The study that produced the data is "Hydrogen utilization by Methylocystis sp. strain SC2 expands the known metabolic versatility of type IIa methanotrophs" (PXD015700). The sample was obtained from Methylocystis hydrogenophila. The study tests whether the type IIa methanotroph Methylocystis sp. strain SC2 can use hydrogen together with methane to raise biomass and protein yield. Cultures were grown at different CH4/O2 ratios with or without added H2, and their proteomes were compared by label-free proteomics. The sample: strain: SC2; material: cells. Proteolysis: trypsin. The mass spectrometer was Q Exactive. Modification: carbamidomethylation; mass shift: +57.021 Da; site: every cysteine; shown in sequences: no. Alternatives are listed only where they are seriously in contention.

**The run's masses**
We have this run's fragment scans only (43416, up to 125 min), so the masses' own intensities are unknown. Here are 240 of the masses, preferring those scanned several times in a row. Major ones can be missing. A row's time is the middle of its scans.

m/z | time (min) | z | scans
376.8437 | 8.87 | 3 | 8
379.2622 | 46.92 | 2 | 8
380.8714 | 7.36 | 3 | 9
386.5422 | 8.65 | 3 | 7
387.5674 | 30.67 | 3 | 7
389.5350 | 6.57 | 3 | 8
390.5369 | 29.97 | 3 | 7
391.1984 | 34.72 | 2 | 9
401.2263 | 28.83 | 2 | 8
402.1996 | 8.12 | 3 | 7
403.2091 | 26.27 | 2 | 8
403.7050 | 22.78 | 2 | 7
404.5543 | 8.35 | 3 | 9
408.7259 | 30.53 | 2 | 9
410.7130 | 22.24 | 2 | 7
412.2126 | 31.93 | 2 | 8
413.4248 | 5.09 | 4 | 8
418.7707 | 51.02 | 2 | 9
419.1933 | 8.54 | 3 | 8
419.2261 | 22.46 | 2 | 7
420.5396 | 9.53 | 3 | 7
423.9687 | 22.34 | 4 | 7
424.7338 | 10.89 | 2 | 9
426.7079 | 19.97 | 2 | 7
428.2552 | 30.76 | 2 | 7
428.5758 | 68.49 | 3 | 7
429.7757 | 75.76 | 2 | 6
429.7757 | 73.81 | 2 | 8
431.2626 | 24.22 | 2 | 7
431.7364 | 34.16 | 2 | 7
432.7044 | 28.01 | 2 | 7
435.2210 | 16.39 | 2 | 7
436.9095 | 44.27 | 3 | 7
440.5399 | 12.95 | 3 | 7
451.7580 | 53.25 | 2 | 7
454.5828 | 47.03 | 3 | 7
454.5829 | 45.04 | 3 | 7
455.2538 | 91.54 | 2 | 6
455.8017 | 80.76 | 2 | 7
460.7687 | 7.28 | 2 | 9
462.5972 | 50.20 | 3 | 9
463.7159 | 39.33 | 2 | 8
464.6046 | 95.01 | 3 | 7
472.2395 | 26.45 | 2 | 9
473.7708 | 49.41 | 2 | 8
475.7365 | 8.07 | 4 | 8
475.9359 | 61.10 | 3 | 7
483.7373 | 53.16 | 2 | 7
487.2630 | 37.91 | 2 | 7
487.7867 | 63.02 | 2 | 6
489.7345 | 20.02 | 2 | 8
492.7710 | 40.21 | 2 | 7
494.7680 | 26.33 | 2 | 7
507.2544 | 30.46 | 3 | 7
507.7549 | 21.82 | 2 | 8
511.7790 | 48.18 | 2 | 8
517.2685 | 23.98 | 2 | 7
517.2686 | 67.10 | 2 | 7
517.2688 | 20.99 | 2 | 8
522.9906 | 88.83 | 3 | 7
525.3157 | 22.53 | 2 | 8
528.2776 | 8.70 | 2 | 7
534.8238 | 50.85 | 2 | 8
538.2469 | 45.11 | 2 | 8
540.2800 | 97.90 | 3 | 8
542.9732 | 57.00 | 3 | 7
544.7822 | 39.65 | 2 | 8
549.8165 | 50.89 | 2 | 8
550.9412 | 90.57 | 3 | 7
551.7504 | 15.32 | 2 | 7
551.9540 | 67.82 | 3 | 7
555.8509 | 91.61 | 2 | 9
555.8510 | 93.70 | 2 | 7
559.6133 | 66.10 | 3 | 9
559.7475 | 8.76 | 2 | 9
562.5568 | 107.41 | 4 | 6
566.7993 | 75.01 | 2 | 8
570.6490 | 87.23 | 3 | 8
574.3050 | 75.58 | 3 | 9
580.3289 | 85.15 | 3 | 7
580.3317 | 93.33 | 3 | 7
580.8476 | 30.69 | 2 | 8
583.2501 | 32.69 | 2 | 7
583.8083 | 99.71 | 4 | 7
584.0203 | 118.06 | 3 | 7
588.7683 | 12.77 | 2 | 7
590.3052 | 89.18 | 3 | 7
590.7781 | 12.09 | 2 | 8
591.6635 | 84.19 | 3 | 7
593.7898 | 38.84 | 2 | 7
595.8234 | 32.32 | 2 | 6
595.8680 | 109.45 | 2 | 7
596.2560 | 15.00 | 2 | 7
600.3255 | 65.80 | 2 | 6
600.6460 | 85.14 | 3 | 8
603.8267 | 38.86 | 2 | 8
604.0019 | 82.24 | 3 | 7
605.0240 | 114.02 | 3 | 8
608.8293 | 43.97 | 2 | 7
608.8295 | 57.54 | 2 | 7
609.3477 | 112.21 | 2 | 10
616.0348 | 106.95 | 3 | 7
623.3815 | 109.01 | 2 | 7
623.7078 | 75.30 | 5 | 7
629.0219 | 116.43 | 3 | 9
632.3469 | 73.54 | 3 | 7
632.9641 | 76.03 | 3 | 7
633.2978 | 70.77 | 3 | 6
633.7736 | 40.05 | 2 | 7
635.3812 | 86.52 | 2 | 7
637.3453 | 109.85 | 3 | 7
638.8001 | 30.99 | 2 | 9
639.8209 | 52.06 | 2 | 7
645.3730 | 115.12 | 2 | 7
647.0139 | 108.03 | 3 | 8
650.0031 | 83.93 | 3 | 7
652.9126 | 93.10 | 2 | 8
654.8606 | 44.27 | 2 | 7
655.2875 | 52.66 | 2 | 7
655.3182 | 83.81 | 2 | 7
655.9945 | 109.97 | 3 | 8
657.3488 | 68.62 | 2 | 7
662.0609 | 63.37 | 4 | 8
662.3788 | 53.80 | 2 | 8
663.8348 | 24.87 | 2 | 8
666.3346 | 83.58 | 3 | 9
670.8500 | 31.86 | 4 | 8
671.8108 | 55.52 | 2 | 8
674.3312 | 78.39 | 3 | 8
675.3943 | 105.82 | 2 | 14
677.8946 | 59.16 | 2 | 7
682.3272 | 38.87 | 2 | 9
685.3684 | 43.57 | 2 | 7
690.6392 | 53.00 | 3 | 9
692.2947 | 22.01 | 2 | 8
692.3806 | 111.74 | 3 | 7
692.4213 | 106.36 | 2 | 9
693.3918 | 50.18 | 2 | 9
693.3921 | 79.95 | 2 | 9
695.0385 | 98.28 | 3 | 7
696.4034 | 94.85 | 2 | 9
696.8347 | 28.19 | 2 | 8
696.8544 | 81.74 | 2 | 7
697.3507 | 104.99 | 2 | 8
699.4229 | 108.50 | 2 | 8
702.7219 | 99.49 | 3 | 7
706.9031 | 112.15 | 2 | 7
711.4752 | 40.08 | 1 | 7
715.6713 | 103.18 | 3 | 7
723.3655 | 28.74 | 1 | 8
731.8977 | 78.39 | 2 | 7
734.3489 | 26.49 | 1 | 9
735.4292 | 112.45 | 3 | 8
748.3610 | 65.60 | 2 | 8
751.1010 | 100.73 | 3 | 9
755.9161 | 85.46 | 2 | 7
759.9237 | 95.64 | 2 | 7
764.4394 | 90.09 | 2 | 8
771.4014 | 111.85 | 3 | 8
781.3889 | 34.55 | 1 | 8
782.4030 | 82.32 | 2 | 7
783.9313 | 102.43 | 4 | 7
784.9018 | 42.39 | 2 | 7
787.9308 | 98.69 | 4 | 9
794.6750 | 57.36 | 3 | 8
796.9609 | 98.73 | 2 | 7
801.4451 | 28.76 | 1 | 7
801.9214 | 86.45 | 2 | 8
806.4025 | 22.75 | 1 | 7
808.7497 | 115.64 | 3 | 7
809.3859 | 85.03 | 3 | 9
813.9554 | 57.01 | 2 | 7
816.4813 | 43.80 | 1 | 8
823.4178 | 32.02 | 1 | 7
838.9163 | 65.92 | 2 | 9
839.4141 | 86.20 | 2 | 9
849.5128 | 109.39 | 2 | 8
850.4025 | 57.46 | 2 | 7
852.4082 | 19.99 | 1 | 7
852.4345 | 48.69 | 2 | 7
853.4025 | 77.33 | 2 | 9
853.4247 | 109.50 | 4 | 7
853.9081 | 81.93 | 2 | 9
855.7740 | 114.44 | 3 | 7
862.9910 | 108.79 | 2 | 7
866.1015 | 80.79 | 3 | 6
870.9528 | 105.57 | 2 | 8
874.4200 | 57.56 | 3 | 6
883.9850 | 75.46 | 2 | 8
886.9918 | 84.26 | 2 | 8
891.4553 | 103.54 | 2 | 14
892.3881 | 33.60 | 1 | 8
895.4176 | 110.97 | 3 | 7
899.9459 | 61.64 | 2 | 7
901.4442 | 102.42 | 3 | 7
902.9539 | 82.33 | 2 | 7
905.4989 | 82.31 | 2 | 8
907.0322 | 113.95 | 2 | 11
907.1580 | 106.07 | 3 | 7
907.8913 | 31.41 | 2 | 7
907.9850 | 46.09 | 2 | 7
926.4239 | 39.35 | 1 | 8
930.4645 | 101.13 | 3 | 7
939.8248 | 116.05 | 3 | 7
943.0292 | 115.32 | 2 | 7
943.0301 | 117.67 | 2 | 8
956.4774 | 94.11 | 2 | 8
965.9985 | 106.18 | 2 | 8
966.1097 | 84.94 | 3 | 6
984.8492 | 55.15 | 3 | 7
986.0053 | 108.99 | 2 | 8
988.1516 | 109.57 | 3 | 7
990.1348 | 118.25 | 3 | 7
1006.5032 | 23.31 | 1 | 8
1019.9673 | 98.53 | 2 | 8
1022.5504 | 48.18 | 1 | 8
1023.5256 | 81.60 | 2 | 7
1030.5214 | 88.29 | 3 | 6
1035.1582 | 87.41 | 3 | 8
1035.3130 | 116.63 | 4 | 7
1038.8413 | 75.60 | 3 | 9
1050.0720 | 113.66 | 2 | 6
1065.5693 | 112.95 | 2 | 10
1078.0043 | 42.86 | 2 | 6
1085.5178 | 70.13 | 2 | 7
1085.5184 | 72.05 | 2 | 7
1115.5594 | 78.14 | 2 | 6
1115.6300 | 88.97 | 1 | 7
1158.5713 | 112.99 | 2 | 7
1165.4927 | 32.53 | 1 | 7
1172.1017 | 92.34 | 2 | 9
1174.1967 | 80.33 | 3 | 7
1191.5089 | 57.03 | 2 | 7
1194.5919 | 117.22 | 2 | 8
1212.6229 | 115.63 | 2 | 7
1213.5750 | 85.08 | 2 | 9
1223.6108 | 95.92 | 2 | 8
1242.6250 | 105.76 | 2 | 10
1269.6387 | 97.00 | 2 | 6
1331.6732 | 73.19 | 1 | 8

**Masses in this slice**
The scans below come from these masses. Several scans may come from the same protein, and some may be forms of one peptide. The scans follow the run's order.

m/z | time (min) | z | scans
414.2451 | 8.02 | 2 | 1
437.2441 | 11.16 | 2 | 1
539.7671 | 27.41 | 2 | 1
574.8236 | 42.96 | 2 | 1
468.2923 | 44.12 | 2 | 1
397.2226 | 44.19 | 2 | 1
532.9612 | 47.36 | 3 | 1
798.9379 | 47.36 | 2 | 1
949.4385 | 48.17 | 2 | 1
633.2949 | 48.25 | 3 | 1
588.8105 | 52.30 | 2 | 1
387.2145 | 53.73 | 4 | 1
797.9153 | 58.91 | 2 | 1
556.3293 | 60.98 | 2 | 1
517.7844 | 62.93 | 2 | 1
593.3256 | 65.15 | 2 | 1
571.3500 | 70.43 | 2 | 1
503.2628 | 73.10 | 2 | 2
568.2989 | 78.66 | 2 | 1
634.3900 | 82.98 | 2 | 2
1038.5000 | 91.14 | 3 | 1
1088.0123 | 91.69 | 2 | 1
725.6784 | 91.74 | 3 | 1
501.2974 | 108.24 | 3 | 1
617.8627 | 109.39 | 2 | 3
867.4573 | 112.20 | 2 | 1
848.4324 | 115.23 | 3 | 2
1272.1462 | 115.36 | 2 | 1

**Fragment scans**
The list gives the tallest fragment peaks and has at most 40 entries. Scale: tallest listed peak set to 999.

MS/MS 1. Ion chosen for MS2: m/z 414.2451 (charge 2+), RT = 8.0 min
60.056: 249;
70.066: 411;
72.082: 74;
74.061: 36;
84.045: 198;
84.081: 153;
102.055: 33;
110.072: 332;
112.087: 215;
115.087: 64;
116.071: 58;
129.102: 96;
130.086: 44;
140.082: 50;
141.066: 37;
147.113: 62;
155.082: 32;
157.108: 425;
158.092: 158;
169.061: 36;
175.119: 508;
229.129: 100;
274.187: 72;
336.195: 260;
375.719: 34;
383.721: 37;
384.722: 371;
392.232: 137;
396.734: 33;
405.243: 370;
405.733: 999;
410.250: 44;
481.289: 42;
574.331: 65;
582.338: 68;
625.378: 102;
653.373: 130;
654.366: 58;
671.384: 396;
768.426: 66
Proposed peptides: {"RPGVATAR": "high"}
Fragment matches: 175.119 is y1; 574.331 is y6; 671.384 is y7; 336.195 is y7^2; 410.250 is b4; 481.289 is b5; 582.338 is b6; 653.373 is b7; 157.108 is y1-H2O; 158.092 is y1-NH3; 229.129 is y2-NH3; 625.378 is a7; 405.243 is prec-H2O^2; 405.733 is prec-NH3^2; 155.082 is int(PG); 70.066 is Imm-P; 72.082 is Imm-V; 74.061 is Imm-T; 112.087 is Imm-R-NH3

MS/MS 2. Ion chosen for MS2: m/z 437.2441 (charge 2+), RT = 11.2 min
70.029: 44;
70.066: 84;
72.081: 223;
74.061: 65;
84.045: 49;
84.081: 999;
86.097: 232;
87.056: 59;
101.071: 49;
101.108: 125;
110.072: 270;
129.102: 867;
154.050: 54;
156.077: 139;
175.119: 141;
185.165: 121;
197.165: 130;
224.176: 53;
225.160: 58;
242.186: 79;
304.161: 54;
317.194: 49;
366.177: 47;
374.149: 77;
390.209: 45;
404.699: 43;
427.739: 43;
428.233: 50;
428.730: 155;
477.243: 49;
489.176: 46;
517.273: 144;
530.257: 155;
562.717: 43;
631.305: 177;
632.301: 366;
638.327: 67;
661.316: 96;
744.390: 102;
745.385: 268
Proposed peptides: unidentified

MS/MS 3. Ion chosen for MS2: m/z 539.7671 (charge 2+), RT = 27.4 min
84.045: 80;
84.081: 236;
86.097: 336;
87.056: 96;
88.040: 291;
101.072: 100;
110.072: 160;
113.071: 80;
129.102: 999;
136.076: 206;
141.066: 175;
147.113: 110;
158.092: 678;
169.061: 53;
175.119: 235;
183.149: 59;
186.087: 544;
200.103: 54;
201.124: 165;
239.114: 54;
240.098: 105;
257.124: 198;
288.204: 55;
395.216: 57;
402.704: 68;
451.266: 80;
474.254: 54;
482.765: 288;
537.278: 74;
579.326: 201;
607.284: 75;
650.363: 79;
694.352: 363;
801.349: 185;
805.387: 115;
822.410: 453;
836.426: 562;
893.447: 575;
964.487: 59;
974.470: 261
Proposed peptides: {"NAAQDQYLR": "high"}
Fragment matches: 175.119 is y1; 288.204 is y2; 451.266 is y3; 579.326 is y4; 694.352 is y5; 822.410 is y6; 893.447 is y7; 964.487 is y8; 186.087 is b2; 257.124 is b3; 805.387 is y6-NH3; 402.704 is y6-H2O^2; 169.061 is b2-NH3; 239.114 is b3-H2O; 240.098 is b3-NH3; 87.056 is a1; 158.092 is a2; 200.103 is int(AQ); 84.045 is Imm-Q-NH3; 86.097 is Imm-L/I; 88.040 is Imm-D; 101.072 is Imm-Q; 136.076 is Imm-Y

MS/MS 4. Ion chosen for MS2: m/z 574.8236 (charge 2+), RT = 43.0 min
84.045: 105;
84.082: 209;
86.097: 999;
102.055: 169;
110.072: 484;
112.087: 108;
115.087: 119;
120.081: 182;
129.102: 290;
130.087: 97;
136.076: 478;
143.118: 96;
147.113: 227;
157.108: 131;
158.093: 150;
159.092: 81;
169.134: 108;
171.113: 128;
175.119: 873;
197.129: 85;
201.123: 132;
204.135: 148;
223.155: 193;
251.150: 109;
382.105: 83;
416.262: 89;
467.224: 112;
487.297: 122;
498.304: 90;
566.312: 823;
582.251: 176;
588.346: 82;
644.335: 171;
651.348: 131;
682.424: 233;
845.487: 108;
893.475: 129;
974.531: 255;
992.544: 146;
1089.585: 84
Proposed peptides: {"RVLEALYER": "high"}
Fragment matches: 175.119 is y1; 467.224 is y3; 651.348 is y5; 893.475 is y7; 992.544 is y8; 498.304 is b4; 682.424 is b6; 845.487 is b7; 974.531 is b8; 157.108 is y1-H2O; 158.093 is y1-NH3; 566.312 is prec-NH3^2; 84.045 is Imm-E-H2O; 86.097 is Imm-L/I; 102.055 is Imm-E; 112.087 is Imm-R-NH3; 136.076 is Imm-Y

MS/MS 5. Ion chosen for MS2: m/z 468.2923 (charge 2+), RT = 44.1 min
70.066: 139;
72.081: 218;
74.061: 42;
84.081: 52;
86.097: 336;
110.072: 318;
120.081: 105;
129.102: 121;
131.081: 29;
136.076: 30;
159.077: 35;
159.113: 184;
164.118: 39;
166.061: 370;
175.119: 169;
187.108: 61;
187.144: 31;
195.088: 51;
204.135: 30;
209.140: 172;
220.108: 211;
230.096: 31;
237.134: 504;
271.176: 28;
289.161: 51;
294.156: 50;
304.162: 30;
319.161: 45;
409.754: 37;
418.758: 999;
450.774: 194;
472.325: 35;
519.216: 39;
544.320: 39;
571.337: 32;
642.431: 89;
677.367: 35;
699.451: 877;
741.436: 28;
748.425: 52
Proposed peptides: {"VHGGLLAIR": "high"}
Fragment matches: 175.119 is y1; 472.325 is y4; 642.431 is y6; 699.451 is y7; 418.758 is y8^2; 237.134 is b2; 294.156 is b3; 271.176 is y2-NH3; 209.140 is a2; 195.088 is int(HG); 72.081 is Imm-V; 86.097 is Imm-L/I; 110.072 is Imm-H

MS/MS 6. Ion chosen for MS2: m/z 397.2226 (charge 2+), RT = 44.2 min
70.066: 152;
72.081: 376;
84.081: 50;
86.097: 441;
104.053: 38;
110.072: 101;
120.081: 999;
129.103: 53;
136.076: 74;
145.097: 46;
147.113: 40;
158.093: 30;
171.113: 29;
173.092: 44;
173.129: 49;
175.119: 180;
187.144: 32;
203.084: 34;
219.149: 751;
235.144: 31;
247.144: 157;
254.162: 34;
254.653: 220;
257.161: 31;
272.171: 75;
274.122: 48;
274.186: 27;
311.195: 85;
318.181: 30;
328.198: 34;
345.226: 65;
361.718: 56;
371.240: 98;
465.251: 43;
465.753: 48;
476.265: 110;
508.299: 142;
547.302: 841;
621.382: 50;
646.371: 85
Proposed peptides: {"FVAMAVR": "high"}
Fragment matches: 175.119 is y1; 274.186 is y2; 345.226 is y3; 476.265 is y4; 547.302 is y5; 646.371 is y6; 247.144 is b2; 318.181 is b3; 158.093 is y1-NH3; 257.161 is y2-NH3; 328.198 is y3-NH3; 219.149 is a2; 171.113 is int(VA); 203.084 is int(AM); 274.122 is int(AMA); 72.081 is Imm-V; 104.053 is Imm-M; 120.081 is Imm-F

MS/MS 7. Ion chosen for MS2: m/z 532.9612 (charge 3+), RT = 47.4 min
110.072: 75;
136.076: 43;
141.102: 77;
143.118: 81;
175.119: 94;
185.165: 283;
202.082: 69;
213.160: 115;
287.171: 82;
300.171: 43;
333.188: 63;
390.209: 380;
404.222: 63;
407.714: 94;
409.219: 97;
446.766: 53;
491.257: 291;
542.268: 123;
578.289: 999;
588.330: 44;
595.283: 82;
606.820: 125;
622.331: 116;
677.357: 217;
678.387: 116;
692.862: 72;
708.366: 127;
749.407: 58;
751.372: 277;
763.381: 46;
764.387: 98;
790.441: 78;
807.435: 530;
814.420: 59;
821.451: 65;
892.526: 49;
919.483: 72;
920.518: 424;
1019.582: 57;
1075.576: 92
Proposed peptides: {"VLATHGVELVSTGGTR": "high"}
Fragment matches: 175.119 is y1; 333.188 is y3; 390.209 is y4; 491.257 is y5; 578.289 is y6; 677.357 is y7; 790.441 is y8; 919.483 is y9; 1075.576 is y11; 606.820 is y12^2; 692.862 is y14^2; 749.407 is y15^2; 213.160 is b2; 678.387 is b7; 807.435 is b8; 404.222 is b8^2; 920.518 is b9; 1019.582 is b10; 185.165 is a2; 892.526 is a9; 110.072 is Imm-H

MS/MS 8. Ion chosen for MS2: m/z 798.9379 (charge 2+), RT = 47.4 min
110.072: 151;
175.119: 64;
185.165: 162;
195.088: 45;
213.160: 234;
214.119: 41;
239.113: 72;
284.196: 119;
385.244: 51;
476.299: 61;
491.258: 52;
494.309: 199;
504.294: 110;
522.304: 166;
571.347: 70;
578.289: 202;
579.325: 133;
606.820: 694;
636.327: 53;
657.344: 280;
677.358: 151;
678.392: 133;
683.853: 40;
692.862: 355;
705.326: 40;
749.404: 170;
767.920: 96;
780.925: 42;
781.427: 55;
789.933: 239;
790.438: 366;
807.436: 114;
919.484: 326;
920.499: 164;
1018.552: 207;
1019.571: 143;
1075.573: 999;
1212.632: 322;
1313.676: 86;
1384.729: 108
Same neutral mass as scan 7, at another charge and at about the same time. Shared peaks include that scan's y6, y7, y8, y9, y11, y12^2, y14^2 and y15^2.
Proposed peptides: {"VLATHGVELVSTGGTR": "high"}
Fragment matches: 175.119 is y1; 491.258 is y5; 578.289 is y6; 677.358 is y7; 790.438 is y8; 919.484 is y9; 1018.552 is y10; 1075.573 is y11; 1212.632 is y12; 606.820 is y12^2; 1313.676 is y13; 657.344 is y13^2; 1384.729 is y14; 692.862 is y14^2; 749.404 is y15^2; 213.160 is b2; 284.196 is b3; 385.244 is b4; 522.304 is b5; 579.325 is b6; 678.392 is b7; 807.436 is b8; 683.853 is y14-H2O^2; 504.294 is b5-H2O; 185.165 is a2; 494.309 is a5; 789.933 is prec-H2O^2; 195.088 is int(HG); 239.113 is int(TH); 110.072 is Imm-H

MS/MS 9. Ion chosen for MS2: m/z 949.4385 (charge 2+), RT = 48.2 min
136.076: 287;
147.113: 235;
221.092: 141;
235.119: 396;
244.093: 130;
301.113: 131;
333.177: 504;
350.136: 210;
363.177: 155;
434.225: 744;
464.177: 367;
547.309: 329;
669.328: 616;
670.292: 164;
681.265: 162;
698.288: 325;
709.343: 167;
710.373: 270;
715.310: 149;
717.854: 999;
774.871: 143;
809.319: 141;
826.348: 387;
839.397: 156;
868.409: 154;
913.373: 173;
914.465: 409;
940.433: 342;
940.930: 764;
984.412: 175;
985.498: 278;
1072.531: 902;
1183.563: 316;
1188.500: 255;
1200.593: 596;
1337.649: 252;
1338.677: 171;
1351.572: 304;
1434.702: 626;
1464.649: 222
Proposed peptides: {"YGENPHQSAGFYLTGEK": "high"}
Fragment matches: 147.113 is y1; 333.177 is y3; 434.225 is y4; 547.309 is y5; 710.373 is y6; 914.465 is y8; 985.498 is y9; 1072.531 is y10; 1200.593 is y11; 1337.649 is y12; 669.328 is y12^2; 1434.702 is y13; 717.854 is y13^2; 774.871 is y14^2; 839.397 is y15^2; 221.092 is b2; 350.136 is b3; 464.177 is b4; 698.288 is b6; 826.348 is b7; 913.373 is b8; 984.412 is b9; 1188.500 is b11; 1351.572 is b12; 1464.649 is b13; 1183.563 is y11-NH3; 709.343 is y13-NH3^2; 681.265 is b6-NH3; 809.319 is b7-NH3; 670.292 is a6; 940.433 is prec-H2O^2; 940.930 is prec-NH3^2; 235.119 is int(PH); 244.093 is int(EN); 301.113 is int(GEN); 363.177 is int(PHQ); 136.076 is Imm-Y

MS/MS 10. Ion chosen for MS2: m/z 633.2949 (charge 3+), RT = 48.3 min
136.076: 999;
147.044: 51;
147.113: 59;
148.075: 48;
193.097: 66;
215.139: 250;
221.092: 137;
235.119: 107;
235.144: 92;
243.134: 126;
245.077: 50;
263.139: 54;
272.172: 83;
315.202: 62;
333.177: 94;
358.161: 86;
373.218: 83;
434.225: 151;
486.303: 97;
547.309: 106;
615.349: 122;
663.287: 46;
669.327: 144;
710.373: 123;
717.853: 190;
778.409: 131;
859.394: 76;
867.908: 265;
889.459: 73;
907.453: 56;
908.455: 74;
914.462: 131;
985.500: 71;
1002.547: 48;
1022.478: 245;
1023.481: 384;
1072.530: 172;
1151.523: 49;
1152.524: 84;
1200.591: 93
Same neutral mass as scan 9, in a different charge state and at about the same time. Shared peaks include scan 9's y5, y6, y8, y9, y10, y11, y12^2 and y13^2.
Proposed peptides: {"YGENPHQSAGFYLTGEK": "high"}
Fragment matches: 147.113 is y1; 333.177 is y3; 434.225 is y4; 547.309 is y5; 710.373 is y6; 914.462 is y8; 985.500 is y9; 1072.530 is y10; 1200.591 is y11; 669.327 is y12^2; 717.853 is y13^2; 867.908 is y16^2; 221.092 is b2; 859.394 is y16-NH3^2; 193.097 is a2; 215.139 is int(LT); 235.119 is int(PH); 136.076 is Imm-Y

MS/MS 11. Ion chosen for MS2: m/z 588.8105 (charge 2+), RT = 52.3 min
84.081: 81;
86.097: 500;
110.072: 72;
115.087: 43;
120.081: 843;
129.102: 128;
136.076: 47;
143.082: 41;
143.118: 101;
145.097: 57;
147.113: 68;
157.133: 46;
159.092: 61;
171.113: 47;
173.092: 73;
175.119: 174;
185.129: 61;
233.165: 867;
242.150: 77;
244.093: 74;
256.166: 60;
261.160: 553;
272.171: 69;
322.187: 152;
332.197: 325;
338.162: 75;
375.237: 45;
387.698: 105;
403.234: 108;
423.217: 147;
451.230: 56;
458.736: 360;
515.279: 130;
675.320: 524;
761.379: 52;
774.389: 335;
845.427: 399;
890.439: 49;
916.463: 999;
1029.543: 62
Proposed peptides: {"FLAAVSHEFR": "high"}
Fragment matches: 175.119 is y1; 322.187 is y2; 451.230 is y3; 675.320 is y5; 338.162 is y5^2; 774.389 is y6; 387.698 is y6^2; 845.427 is y7; 423.217 is y7^2; 916.463 is y8; 458.736 is y8^2; 1029.543 is y9; 515.279 is y9^2; 261.160 is b2; 332.197 is b3; 403.234 is b4; 233.165 is a2; 375.237 is a4; 115.087 is int(AA-CO); 143.082 is int(AA); 143.118 is int(AV-CO); 157.133 is int(LA-CO); 171.113 is int(AV); 185.129 is int(LA); 242.150 is int(AAV); 256.166 is int(LAA); 86.097 is Imm-L/I; 110.072 is Imm-H; 120.081 is Imm-F

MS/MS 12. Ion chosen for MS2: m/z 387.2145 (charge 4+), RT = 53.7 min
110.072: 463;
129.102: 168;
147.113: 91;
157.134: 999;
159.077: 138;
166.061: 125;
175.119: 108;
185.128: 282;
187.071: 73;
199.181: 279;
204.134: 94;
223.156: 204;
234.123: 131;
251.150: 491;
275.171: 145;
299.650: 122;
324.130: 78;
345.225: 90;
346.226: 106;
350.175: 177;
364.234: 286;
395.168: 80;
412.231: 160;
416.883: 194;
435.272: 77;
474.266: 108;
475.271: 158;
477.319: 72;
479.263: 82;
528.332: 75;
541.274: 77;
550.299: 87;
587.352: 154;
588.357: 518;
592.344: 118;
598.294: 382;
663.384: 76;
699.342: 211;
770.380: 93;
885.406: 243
Proposed peptides: {"ALLHLIDATGEHAGK": "high"}
Fragment matches: 147.113 is y1; 204.134 is y2; 275.171 is y3; 412.231 is y4; 541.274 is y5; 598.294 is y6; 299.650 is y6^2; 699.342 is y7; 350.175 is y7^2; 770.380 is y8; 885.406 is y9; 416.883 is y12^3; 185.128 is b2; 435.272 is b4; 129.102 is y1-H2O; 157.134 is a2; 159.077 is int(TG); 187.071 is int(DA); 223.156 is int(LH-CO); 251.150 is int(LH); 324.130 is int(GEH); 364.234 is int(LLH); 395.168 is int(GEHA); 477.319 is int(LLHL); 479.263 is int(HLID); 110.072 is Imm-H

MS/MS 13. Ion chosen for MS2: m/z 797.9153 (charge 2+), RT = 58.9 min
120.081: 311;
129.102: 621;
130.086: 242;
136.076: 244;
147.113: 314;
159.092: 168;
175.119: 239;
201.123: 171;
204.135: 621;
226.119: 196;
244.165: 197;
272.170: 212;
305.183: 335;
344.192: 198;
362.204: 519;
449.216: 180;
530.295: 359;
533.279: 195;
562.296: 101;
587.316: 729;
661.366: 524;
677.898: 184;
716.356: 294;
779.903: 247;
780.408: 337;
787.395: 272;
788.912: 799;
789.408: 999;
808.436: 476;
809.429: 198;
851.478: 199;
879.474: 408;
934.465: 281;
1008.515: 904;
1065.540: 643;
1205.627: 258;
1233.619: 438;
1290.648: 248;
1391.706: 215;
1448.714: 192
Proposed peptides: {"RYELVFAEGPAGTGK": "high"}
Fragment matches: 147.113 is y1; 204.135 is y2; 305.183 is y3; 362.204 is y4; 530.295 is y6; 587.316 is y7; 716.356 is y8; 787.395 is y9; 934.465 is y10; 449.216 is b3; 562.296 is b4; 661.366 is b5; 808.436 is b6; 879.474 is b7; 1008.515 is b8; 1065.540 is b9; 1233.619 is b11; 1290.648 is b12; 1391.706 is b13; 1448.714 is b14; 129.102 is y1-H2O; 130.086 is y1-NH3; 344.192 is y4-H2O; 851.478 is a7; 1205.627 is a11; 788.912 is prec-H2O^2; 789.408 is prec-NH3^2; 226.119 is int(GPA); 120.081 is Imm-F; 136.076 is Imm-Y

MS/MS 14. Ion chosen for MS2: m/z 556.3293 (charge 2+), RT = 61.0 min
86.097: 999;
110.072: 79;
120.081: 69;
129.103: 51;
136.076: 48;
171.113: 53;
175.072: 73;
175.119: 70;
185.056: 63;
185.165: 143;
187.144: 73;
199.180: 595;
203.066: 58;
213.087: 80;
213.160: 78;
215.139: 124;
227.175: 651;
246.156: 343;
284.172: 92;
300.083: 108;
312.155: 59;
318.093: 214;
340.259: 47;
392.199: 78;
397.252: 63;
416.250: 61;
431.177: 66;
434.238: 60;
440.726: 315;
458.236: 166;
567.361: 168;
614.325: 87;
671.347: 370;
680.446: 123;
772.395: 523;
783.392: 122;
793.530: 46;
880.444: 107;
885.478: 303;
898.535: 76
Proposed peptides: {"LLLTGGVPDAR": "fairly high"}
Fragment matches: 175.119 is y1; 246.156 is y2; 458.236 is y4; 614.325 is y6; 671.347 is y7; 772.395 is y8; 885.478 is y9; 227.175 is b2; 340.259 is b3; 434.238 is y9-H2O^2; 199.180 is a2; 187.144 is int(LT-CO); 213.087 is int(PD); 215.139 is int(LT); 312.155 is int(VPD); 86.097 is Imm-L/I
Probably mixed in: DSDLIAVLHK/2 at m/z 555.81, with 203.066 is b2; 284.172 is y2; 318.093 is b3; 431.177 is b4; 567.361 is y5; 680.446 is y6; 793.530 is y7

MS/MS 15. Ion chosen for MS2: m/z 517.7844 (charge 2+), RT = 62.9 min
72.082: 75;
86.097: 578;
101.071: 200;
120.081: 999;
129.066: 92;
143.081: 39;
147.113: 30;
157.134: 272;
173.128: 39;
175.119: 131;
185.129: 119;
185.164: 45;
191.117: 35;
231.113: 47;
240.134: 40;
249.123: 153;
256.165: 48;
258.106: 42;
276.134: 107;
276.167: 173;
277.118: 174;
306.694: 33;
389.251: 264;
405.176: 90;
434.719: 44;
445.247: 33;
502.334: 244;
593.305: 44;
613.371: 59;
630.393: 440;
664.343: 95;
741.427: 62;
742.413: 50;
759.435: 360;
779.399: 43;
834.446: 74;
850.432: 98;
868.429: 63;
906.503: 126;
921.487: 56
Proposed peptides: {"GAFEQIITR": "low", "GAFEQILTR": "low"}
Fragment matches, taking the likeliest candidate: 175.119 is y1; 276.167 is y2; 389.251 is y3; 502.334 is y4; 630.393 is y5; 759.435 is y6; 906.503 is y7; 129.066 is b2; 276.134 is b3; 405.176 is b4; 613.371 is y5-NH3; 306.694 is y5-H2O^2; 741.427 is y6-H2O; 742.413 is y6-NH3; 445.247 is y7-NH3^2; 101.071 is a2; 249.123 is int(FE-CO); 258.106 is int(EQ); 277.118 is int(FE); 86.097 is Imm-L/I; 120.081 is Imm-F

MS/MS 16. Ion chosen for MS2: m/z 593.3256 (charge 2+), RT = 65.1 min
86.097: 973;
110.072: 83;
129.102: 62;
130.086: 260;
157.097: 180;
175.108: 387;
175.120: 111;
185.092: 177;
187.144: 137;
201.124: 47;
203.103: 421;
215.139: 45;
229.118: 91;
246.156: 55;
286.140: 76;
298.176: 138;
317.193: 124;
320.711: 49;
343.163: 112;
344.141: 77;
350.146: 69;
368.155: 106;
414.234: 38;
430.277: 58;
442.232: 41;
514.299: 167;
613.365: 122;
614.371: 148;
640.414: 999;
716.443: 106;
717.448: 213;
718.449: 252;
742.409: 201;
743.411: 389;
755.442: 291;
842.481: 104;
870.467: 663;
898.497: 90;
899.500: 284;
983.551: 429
Proposed peptides: {"TTIDDPLLAAR": "high"}
Fragment matches: 175.120 is y1; 246.156 is y2; 317.193 is y3; 430.277 is y4; 640.414 is y6; 320.711 is y6^2; 755.442 is y7; 870.467 is y8; 983.551 is y9; 203.103 is b2; 185.092 is b2-H2O; 298.176 is b3-H2O; 175.108 is a2; 187.144 is int(TI-CO); 201.124 is int(ID-CO); 215.139 is int(TI); 229.118 is int(ID); 86.097 is Imm-L/I

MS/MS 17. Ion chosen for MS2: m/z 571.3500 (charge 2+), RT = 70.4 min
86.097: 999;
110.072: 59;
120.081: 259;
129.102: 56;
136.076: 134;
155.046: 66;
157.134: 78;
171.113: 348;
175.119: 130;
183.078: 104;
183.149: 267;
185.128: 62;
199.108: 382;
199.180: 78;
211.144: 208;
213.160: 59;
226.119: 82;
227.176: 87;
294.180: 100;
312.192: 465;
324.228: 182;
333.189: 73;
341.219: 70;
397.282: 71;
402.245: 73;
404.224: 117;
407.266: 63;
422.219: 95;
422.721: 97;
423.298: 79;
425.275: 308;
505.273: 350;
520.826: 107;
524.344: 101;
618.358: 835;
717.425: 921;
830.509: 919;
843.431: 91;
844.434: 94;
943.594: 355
Proposed peptides: {"TPILVLTASAR": "high"}
Fragment matches: 175.119 is y1; 333.189 is y3; 404.224 is y4; 505.273 is y5; 618.358 is y6; 717.425 is y7; 830.509 is y8; 943.594 is y9; 520.826 is y10^2; 199.108 is b2; 312.192 is b3; 425.275 is b4; 524.344 is b5; 294.180 is b3-H2O; 407.266 is b4-H2O; 171.113 is a2; 397.282 is a4; 183.149 is int(PI-CO); 199.180 is int(IL-CO); 211.144 is int(PI); 213.160 is int(LV); 227.176 is int(IL); 324.228 is int(PIL); 423.298 is int(PILV); 86.097 is Imm-L/I

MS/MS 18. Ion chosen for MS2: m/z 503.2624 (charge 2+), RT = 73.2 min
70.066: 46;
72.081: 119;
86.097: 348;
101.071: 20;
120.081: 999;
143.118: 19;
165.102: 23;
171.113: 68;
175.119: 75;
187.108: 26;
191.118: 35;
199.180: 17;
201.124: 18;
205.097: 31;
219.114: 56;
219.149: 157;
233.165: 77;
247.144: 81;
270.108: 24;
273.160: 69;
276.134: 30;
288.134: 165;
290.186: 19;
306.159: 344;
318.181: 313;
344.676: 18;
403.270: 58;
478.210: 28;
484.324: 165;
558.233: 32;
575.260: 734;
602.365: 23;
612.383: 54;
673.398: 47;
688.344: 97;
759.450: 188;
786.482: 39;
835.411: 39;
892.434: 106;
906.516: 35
Proposed peptides: {"LGFLPGDMR": "high"}
Fragment matches: 175.119 is y1; 306.159 is y2; 478.210 is y4; 575.260 is y5; 288.134 is y5^2; 688.344 is y6; 344.676 is y6^2; 835.411 is y7; 892.434 is y8; 171.113 is b2; 318.181 is b3; 558.233 is y5-NH3; 143.118 is a2; 290.186 is a3; 205.097 is int(GF); 270.108 is int(PGD); 70.066 is Imm-P; 86.097 is Imm-L/I; 120.081 is Imm-F

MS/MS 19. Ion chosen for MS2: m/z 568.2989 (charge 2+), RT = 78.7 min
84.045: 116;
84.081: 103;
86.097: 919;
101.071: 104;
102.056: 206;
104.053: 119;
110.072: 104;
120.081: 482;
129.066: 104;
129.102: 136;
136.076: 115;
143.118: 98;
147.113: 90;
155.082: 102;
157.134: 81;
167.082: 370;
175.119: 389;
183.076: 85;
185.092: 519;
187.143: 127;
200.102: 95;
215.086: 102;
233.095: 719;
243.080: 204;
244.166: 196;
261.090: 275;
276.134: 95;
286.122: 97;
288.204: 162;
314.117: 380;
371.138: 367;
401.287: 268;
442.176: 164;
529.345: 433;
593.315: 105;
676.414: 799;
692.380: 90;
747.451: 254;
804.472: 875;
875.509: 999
Proposed peptides: {"EMAGAFQLLR": "high"}
Fragment matches: 175.119 is y1; 288.204 is y2; 401.287 is y3; 529.345 is y4; 676.414 is y5; 747.451 is y6; 804.472 is y7; 875.509 is y8; 261.090 is b2; 243.080 is b2-H2O; 314.117 is b3-H2O; 371.138 is b4-H2O; 442.176 is b5-H2O; 102.056 is a1; 233.095 is a2; 129.066 is int(AG); 200.102 is int(AGA); 276.134 is int(FQ); 84.045 is Imm-E-H2O; 86.097 is Imm-L/I; 101.071 is Imm-Q; 104.053 is Imm-M; 120.081 is Imm-F

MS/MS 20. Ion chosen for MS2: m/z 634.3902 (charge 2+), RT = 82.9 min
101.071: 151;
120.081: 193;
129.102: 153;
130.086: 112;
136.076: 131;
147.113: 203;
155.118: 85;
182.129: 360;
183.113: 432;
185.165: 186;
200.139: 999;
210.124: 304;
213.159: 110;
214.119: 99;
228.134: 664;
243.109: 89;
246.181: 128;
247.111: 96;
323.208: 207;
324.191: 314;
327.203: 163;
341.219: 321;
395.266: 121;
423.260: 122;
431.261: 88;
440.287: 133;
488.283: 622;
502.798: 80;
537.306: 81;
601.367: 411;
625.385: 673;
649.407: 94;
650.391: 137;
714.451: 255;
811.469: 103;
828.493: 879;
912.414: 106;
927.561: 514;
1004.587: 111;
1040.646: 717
Proposed peptides: {"QVLVNLIGNAVK": "high"}
Fragment matches: 147.113 is y1; 246.181 is y2; 431.261 is y4; 488.283 is y5; 601.367 is y6; 714.451 is y7; 828.493 is y8; 927.561 is y9; 1040.646 is y10; 228.134 is b2; 341.219 is b3; 440.287 is b4; 129.102 is y1-H2O; 130.086 is y1-NH3; 811.469 is y8-NH3; 210.124 is b2-H2O; 323.208 is b3-H2O; 324.191 is b3-NH3; 423.260 is b4-NH3; 537.306 is b5-NH3; 649.407 is b6-H2O; 650.391 is b6-NH3; 1004.587 is b10-H2O; 101.071 is a1; 200.139 is a2; 625.385 is prec-H2O^2; 185.165 is int(VL-CO); 213.159 is int(VL); 214.119 is int(VN); 243.109 is int(GNA); 327.203 is int(LVN)

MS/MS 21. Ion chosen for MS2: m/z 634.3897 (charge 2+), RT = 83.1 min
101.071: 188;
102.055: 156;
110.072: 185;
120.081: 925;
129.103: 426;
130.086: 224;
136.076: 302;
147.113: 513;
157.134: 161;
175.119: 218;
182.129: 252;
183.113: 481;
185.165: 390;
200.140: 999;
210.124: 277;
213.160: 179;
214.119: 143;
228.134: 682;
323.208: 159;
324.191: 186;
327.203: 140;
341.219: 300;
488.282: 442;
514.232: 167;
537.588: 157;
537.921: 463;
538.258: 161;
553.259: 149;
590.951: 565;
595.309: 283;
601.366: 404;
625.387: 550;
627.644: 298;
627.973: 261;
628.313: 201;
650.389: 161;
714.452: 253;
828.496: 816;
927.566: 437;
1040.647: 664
The same precursor as scan 20 and at about the same time. Shared peaks include scan 20's b3, y1, y5, y6, y7, y8, y9 and y10.
Proposed peptides: {"QVLVNLIGNAVK": "high"}
Fragment matches: 147.113 is y1; 488.282 is y5; 601.366 is y6; 714.452 is y7; 828.496 is y8; 927.566 is y9; 1040.647 is y10; 228.134 is b2; 341.219 is b3; 129.103 is y1-H2O; 130.086 is y1-NH3; 210.124 is b2-H2O; 323.208 is b3-H2O; 324.191 is b3-NH3; 650.389 is b6-NH3; 101.071 is a1; 200.140 is a2; 625.387 is prec-H2O^2; 185.165 is int(VL-CO); 213.160 is int(VL); 214.119 is int(VN); 327.203 is int(LVN)

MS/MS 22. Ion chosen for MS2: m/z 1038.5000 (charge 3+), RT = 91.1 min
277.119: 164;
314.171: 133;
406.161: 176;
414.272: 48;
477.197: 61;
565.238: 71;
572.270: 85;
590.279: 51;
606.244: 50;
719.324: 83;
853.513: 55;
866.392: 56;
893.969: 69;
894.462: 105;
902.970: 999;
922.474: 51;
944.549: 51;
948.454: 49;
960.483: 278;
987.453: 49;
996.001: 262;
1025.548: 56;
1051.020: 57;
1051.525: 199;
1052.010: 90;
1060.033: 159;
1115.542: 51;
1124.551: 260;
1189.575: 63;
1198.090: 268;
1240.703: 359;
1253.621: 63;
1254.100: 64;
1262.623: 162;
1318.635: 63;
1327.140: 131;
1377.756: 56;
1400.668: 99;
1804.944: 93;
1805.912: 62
Proposed peptides: {"EAIFEEFEQADPSENHPQAGTGLGLAISR": "fairly high"}
Fragment matches: 944.549 is y10; 1240.703 is y13; 1377.756 is y14; 1804.944 is y18; 902.970 is y18^2; 960.483 is y19^2; 996.001 is y20^2; 1060.033 is y21^2; 1124.551 is y22^2; 1198.090 is y23^2; 1262.623 is y24^2; 1327.140 is y25^2; 1400.668 is y26^2; 314.171 is b3; 590.279 is b5; 719.324 is b6; 866.392 is b7; 893.969 is y18-H2O^2; 894.462 is y18-NH3^2; 1051.020 is y21-H2O^2; 1051.525 is y21-NH3^2; 1115.542 is y22-H2O^2; 1189.575 is y23-NH3^2; 1253.621 is y24-H2O^2; 1254.100 is y24-NH3^2; 1318.635 is y25-NH3^2; 572.270 is b5-H2O; 277.119 is int(FE); 406.161 is int(FEE); 565.238 is int(PSENH)

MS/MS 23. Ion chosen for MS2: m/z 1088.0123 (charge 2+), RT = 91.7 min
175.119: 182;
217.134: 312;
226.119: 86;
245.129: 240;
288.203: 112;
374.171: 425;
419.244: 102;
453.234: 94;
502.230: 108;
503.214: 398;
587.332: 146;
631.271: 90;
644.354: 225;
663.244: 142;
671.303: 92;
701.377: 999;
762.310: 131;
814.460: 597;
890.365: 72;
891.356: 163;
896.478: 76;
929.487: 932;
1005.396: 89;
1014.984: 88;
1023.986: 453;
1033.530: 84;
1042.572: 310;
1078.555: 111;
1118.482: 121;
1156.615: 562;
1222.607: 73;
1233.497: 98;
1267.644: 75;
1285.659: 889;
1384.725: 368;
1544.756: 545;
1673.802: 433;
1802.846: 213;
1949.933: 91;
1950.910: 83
Proposed peptides: {"GAPFEECVENIDIGGPAMIR": "high"}
Fragment matches: 175.119 is y1; 288.203 is y2; 419.244 is y3; 587.332 is y5; 644.354 is y6; 701.377 is y7; 814.460 is y8; 929.487 is y9; 1042.572 is y10; 1156.615 is y11; 1285.659 is y12; 1384.725 is y13; 1544.756 is y14; 1673.802 is y15; 1802.846 is y16; 1023.986 is y18^2; 226.119 is b3; 502.230 is b5; 631.271 is b6; 890.365 is b8; 1267.644 is y12-H2O; 1014.984 is y18-H2O^2; 217.134 is int(PF-CO); 245.129 is int(PF); 374.171 is int(PFE); 503.214 is int(PFEE); 663.244 is int(PFEEC); 762.310 is int(PFEECV)

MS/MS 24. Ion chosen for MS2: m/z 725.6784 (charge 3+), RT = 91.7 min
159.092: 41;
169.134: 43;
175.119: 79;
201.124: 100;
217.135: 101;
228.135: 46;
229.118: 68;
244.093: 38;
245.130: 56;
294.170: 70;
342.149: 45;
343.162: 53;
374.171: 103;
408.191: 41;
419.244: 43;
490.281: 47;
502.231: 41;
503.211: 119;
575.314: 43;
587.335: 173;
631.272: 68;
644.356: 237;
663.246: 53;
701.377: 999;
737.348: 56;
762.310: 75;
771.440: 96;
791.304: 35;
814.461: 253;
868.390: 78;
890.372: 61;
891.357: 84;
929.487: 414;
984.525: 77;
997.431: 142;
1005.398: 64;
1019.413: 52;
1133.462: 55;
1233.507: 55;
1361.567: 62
Same neutral mass as scan 23, at another charge and at about the same time. Recurring here: scan 23's b8, y1, y3, y5, y6, y7, y8 and y9.
Proposed peptides: {"GAPFEECVENIDIGGPAMIR": "high"}
Fragment matches: 175.119 is y1; 419.244 is y3; 490.281 is y4; 587.335 is y5; 294.170 is y5^2; 644.356 is y6; 701.377 is y7; 814.461 is y8; 929.487 is y9; 502.231 is b5; 631.272 is b6; 791.304 is b7; 890.372 is b8; 1019.413 is b9; 1133.462 is b10; 1361.567 is b12; 201.124 is int(VE-CO); 217.135 is int(PF-CO); 228.135 is int(NI); 229.118 is int(VE); 244.093 is int(EN); 245.130 is int(PF); 343.162 is int(VEN); 374.171 is int(PFE); 503.211 is int(PFEE); 663.246 is int(PFEEC); 762.310 is int(PFEECV)

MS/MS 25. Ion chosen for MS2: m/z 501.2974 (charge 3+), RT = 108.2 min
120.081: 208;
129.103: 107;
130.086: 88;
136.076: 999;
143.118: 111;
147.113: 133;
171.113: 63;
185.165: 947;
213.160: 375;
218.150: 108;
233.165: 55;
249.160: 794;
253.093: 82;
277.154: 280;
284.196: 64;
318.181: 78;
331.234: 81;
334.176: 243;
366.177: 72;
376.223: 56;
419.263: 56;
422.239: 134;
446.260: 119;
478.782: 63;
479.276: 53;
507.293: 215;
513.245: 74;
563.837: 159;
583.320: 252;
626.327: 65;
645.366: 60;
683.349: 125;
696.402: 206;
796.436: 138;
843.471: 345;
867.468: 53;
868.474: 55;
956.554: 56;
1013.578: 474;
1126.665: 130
Proposed peptides: {"VLYLGLFLHDIAK": "high"}
Fragment matches: 147.113 is y1; 218.150 is y2; 331.234 is y3; 446.260 is y4; 583.320 is y5; 696.402 is y6; 843.471 is y7; 422.239 is y7^2; 956.554 is y8; 478.782 is y8^2; 1013.578 is y9; 507.293 is y9^2; 1126.665 is y10; 563.837 is y10^2; 645.366 is y11^2; 213.160 is b2; 376.223 is b3; 129.103 is y1-H2O; 130.086 is y1-NH3; 185.165 is a2; 143.118 is int(LG-CO); 171.113 is int(LG); 249.160 is int(LY-CO); 253.093 is int(HD); 277.154 is int(LY); 284.196 is int(LGL); 318.181 is int(GLF); 334.176 is int(YLG); 366.177 is int(LHD); 513.245 is int(FLHD); 120.081 is Imm-F; 136.076 is Imm-Y

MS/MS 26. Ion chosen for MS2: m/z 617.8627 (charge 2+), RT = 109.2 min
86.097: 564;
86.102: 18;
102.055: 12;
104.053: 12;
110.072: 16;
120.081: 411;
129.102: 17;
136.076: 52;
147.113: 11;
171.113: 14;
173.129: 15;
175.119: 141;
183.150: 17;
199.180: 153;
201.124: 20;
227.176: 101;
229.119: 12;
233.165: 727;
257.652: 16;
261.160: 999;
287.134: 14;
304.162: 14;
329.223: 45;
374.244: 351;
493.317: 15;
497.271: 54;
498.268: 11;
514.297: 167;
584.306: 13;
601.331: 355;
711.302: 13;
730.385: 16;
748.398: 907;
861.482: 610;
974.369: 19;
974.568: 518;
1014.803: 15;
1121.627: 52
Proposed peptides: {"LFLLFSPIER": "medium", "LFLLFSPLER": "very low"}
Fragment matches, taking the likeliest candidate: 175.119 is y1; 304.162 is y2; 514.297 is y4; 601.331 is y5; 748.398 is y6; 861.482 is y7; 974.568 is y8; 1121.627 is y9; 261.160 is b2; 374.244 is b3; 287.134 is y2-NH3; 497.271 is y4-NH3; 584.306 is y5-NH3; 730.385 is y6-H2O; 233.165 is a2; 199.180 is int(LL-CO); 227.176 is int(LL); 86.097 is Imm-L/I; 102.055 is Imm-E; 120.081 is Imm-F

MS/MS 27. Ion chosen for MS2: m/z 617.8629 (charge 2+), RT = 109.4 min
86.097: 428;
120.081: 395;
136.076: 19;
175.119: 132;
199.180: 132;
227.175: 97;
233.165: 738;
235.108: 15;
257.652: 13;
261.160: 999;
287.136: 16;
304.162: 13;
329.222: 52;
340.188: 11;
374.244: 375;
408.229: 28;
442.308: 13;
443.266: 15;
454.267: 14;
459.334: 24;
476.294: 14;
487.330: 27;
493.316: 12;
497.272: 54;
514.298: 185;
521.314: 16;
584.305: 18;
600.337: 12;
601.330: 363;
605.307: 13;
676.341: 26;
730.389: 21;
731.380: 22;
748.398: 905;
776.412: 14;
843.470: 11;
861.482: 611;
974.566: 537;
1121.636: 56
Proposed peptides: {"LFLLFSPIER": "medium", "LFLLFSPLER": "very low"}
Fragment matches, taking the likeliest candidate: 175.119 is y1; 304.162 is y2; 514.298 is y4; 601.330 is y5; 748.398 is y6; 861.482 is y7; 974.566 is y8; 1121.636 is y9; 261.160 is b2; 374.244 is b3; 487.330 is b4; 287.136 is y2-NH3; 497.272 is y4-NH3; 584.305 is y5-NH3; 730.389 is y6-H2O; 843.470 is y7-H2O; 233.165 is a2; 459.334 is a4; 199.180 is int(LL-CO); 227.175 is int(LL); 235.108 is int(FS); 340.188 is int(PIE); 521.314 is int(FLLF); 86.097 is Imm-L/I; 120.081 is Imm-F

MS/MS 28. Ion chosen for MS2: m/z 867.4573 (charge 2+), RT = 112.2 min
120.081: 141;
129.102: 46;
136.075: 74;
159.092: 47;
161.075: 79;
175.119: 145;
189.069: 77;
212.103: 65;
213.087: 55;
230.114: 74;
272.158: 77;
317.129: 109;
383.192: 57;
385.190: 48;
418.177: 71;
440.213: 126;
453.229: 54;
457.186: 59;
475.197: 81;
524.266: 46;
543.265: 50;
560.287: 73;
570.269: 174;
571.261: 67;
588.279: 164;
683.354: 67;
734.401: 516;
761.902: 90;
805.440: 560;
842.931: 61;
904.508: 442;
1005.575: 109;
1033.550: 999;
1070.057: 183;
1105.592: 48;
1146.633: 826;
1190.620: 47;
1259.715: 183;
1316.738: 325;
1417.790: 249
Proposed peptides: {"GMQTGLIEVAPLAFMR": "high"}
Fragment matches: 175.119 is y1; 453.229 is y3; 524.266 is y4; 734.401 is y6; 805.440 is y7; 904.508 is y8; 1033.550 is y9; 1146.633 is y10; 1259.715 is y11; 1316.738 is y12; 1417.790 is y13; 189.069 is b2; 317.129 is b3; 418.177 is b4; 475.197 is b5; 588.279 is b6; 457.186 is b5-H2O; 570.269 is b6-H2O; 683.354 is b7-H2O; 161.075 is a2; 560.287 is a6; 212.103 is int(QT-H2O); 230.114 is int(QT); 272.158 is int(TGL); 120.081 is Imm-F

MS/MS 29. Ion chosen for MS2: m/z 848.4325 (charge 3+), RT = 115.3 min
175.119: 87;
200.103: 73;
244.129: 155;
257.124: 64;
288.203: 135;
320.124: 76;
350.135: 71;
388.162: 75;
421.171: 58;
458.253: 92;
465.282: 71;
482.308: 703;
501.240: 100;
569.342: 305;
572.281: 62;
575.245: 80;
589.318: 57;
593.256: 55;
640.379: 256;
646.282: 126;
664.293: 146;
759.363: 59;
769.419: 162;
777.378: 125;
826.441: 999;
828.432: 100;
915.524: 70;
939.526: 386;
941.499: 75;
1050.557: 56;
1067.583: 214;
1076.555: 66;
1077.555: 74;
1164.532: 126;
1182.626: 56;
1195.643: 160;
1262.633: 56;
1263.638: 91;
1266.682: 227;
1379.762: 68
Proposed peptides: {"TAAYDAAISNWLAQQIGEASPPLR": "high"}
Fragment matches: 175.119 is y1; 288.203 is y2; 482.308 is y4; 569.342 is y5; 640.379 is y6; 769.419 is y7; 826.441 is y8; 939.526 is y9; 1067.583 is y10; 1195.643 is y11; 1266.682 is y12; 1379.762 is y13; 244.129 is b3; 593.256 is b6; 664.293 is b7; 777.378 is b8; 1164.532 is b11; 465.282 is y4-NH3; 1050.557 is y10-NH3; 589.318 is y11-H2O^2; 575.245 is b6-H2O; 646.282 is b7-H2O; 759.363 is b8-H2O; 200.103 is int(AQ); 257.124 is int(QQ); 350.135 is int(AYD); 388.162 is int(SNW); 421.171 is int(AAYD)

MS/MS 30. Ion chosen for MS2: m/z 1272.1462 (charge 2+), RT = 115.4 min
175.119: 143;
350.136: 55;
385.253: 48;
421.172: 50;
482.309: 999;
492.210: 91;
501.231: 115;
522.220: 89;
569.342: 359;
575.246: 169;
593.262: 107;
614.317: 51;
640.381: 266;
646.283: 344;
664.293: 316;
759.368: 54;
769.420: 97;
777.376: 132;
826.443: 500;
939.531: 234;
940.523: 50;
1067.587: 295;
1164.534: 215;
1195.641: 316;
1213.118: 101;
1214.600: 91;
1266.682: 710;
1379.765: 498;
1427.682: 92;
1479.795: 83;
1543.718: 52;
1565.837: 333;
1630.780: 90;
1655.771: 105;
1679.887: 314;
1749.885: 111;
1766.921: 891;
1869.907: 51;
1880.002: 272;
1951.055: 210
The same neutral mass as scan 29, at another charge and at about the same time. Shared peaks include scan 29's y6, y7, y8, y9, y10, y11, y12 and y13.
Proposed peptides: {"TAAYDAAISNWLAQQIGEASPPLR": "high"}
Fragment matches: 175.119 is y1; 385.253 is y3; 482.309 is y4; 569.342 is y5; 640.381 is y6; 769.420 is y7; 826.443 is y8; 939.531 is y9; 1067.587 is y10; 1195.641 is y11; 1266.682 is y12; 1379.765 is y13; 1565.837 is y14; 1679.887 is y15; 1766.921 is y16; 1880.002 is y17; 1951.055 is y18; 522.220 is b5; 593.262 is b6; 664.293 is b7; 777.376 is b8; 1164.534 is b11; 1749.885 is y16-NH3; 1213.118 is y23-NH3^2; 575.246 is b6-H2O; 646.283 is b7-H2O; 759.368 is b8-H2O; 350.136 is int(AYD); 421.172 is int(AAYD)

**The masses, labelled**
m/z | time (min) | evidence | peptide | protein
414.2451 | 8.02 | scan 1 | RPGVATAR | purH
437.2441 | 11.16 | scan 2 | unknown | -
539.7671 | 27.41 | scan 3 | NAAQDQYLR | PhoH-like protein (A0A3G8M454)
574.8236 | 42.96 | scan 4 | RVLEALYER | PhoH-like protein (A0A3G8M454)
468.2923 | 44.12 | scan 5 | VHGGLLAIR | purH
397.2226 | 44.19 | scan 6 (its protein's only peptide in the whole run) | FVAMAVR | Uncharacterized protein (A0ABX6EIW3) (rests on one peptide)
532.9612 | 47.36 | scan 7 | VLATHGVELVSTGGTR | purH
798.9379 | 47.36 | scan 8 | VLATHGVELVSTGGTR | purH
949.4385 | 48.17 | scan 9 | YGENPHQSAGFYLTGEK | purH
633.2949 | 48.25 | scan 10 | YGENPHQSAGFYLTGEK | purH
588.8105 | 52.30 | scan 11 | FLAAVSHEFR | histidine kinase (A0ABX6EJB6)
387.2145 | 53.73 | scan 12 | ALLHLIDATGEHAGK | obgE
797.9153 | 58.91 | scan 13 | RYELVFAEGPAGTGK | PhoH-like protein (A0A3G8M454)
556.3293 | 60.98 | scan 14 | LLLTGGVPDAR | purH
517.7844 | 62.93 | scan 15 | GAFEQIITR (I or L uncertain) | PhoH-like protein (A0A3G8M454)
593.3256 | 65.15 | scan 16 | TTIDDPLLAAR | PhoH-like protein (A0A3G8M454)
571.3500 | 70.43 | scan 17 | TPILVLTASAR | histidine kinase (A0ABX6EJB6)
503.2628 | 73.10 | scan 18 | LGFLPGDMR | PhoH-like protein (A0A3G8M454)
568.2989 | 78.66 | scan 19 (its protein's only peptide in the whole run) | EMAGAFQLLR | Alpha/beta fold hydrolase (A0ABX6ELT0) (rests on one peptide)
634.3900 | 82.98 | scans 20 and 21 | QVLVNLIGNAVK | histidine kinase (A0ABX6EJB6)
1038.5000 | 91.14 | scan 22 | EAIFEEFEQADPSENHPQAGTGLGLAISR | histidine kinase (A0ABX6EJB6)
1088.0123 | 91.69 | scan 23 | GAPFEECVENIDIGGPAMIR | purH
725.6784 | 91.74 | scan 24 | GAPFEECVENIDIGGPAMIR | purH
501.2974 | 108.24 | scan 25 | VLYLGLFLHDIAK | glnD
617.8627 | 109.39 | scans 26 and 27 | LFLLFSPIER (I or L uncertain) | histidine kinase (A0ABX6EJB6)
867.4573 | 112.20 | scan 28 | GMQTGLIEVAPLAFMR | PhoH-like protein (A0A3G8M454)
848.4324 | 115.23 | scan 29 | TAAYDAAISNWLAQQIGEASPPLR | purH
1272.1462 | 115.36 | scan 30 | TAAYDAAISNWLAQQIGEASPPLR | purH

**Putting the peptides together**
- Scans 1, 5, 7, 8, 9, 10, 14, 23, 24, 29 and 30: 7 peptides of Bifunctional purine biosynthesis protein PurH (purH, A0ABX6ELY2, Methylocystis rosea). These scans cover residues 27-42, 76-84, 118-137, 185-208, 220-244 and 357-367 of its 530 residues.
- Scans 3, 4, 13, 15, 16, 18 and 28: 7 peptides of PhoH-like protein (EHO51_04685, A0A3G8M454, Methylocystis rosea). These scans cover residues 2-12, 76-84, 118-126, 135-143, 147-161, 194-202 and 228-243 of its 347 residues.
- Scans 11, 17, 20, 21, 22, 26 and 27: 5 peptides of histidine kinase (F7D13_12965, A0ABX6EJB6, Methylocystis rosea). These scans cover residues 69-78, 184-195, 230-258, 376-385 and 518-528 of its 571 residues.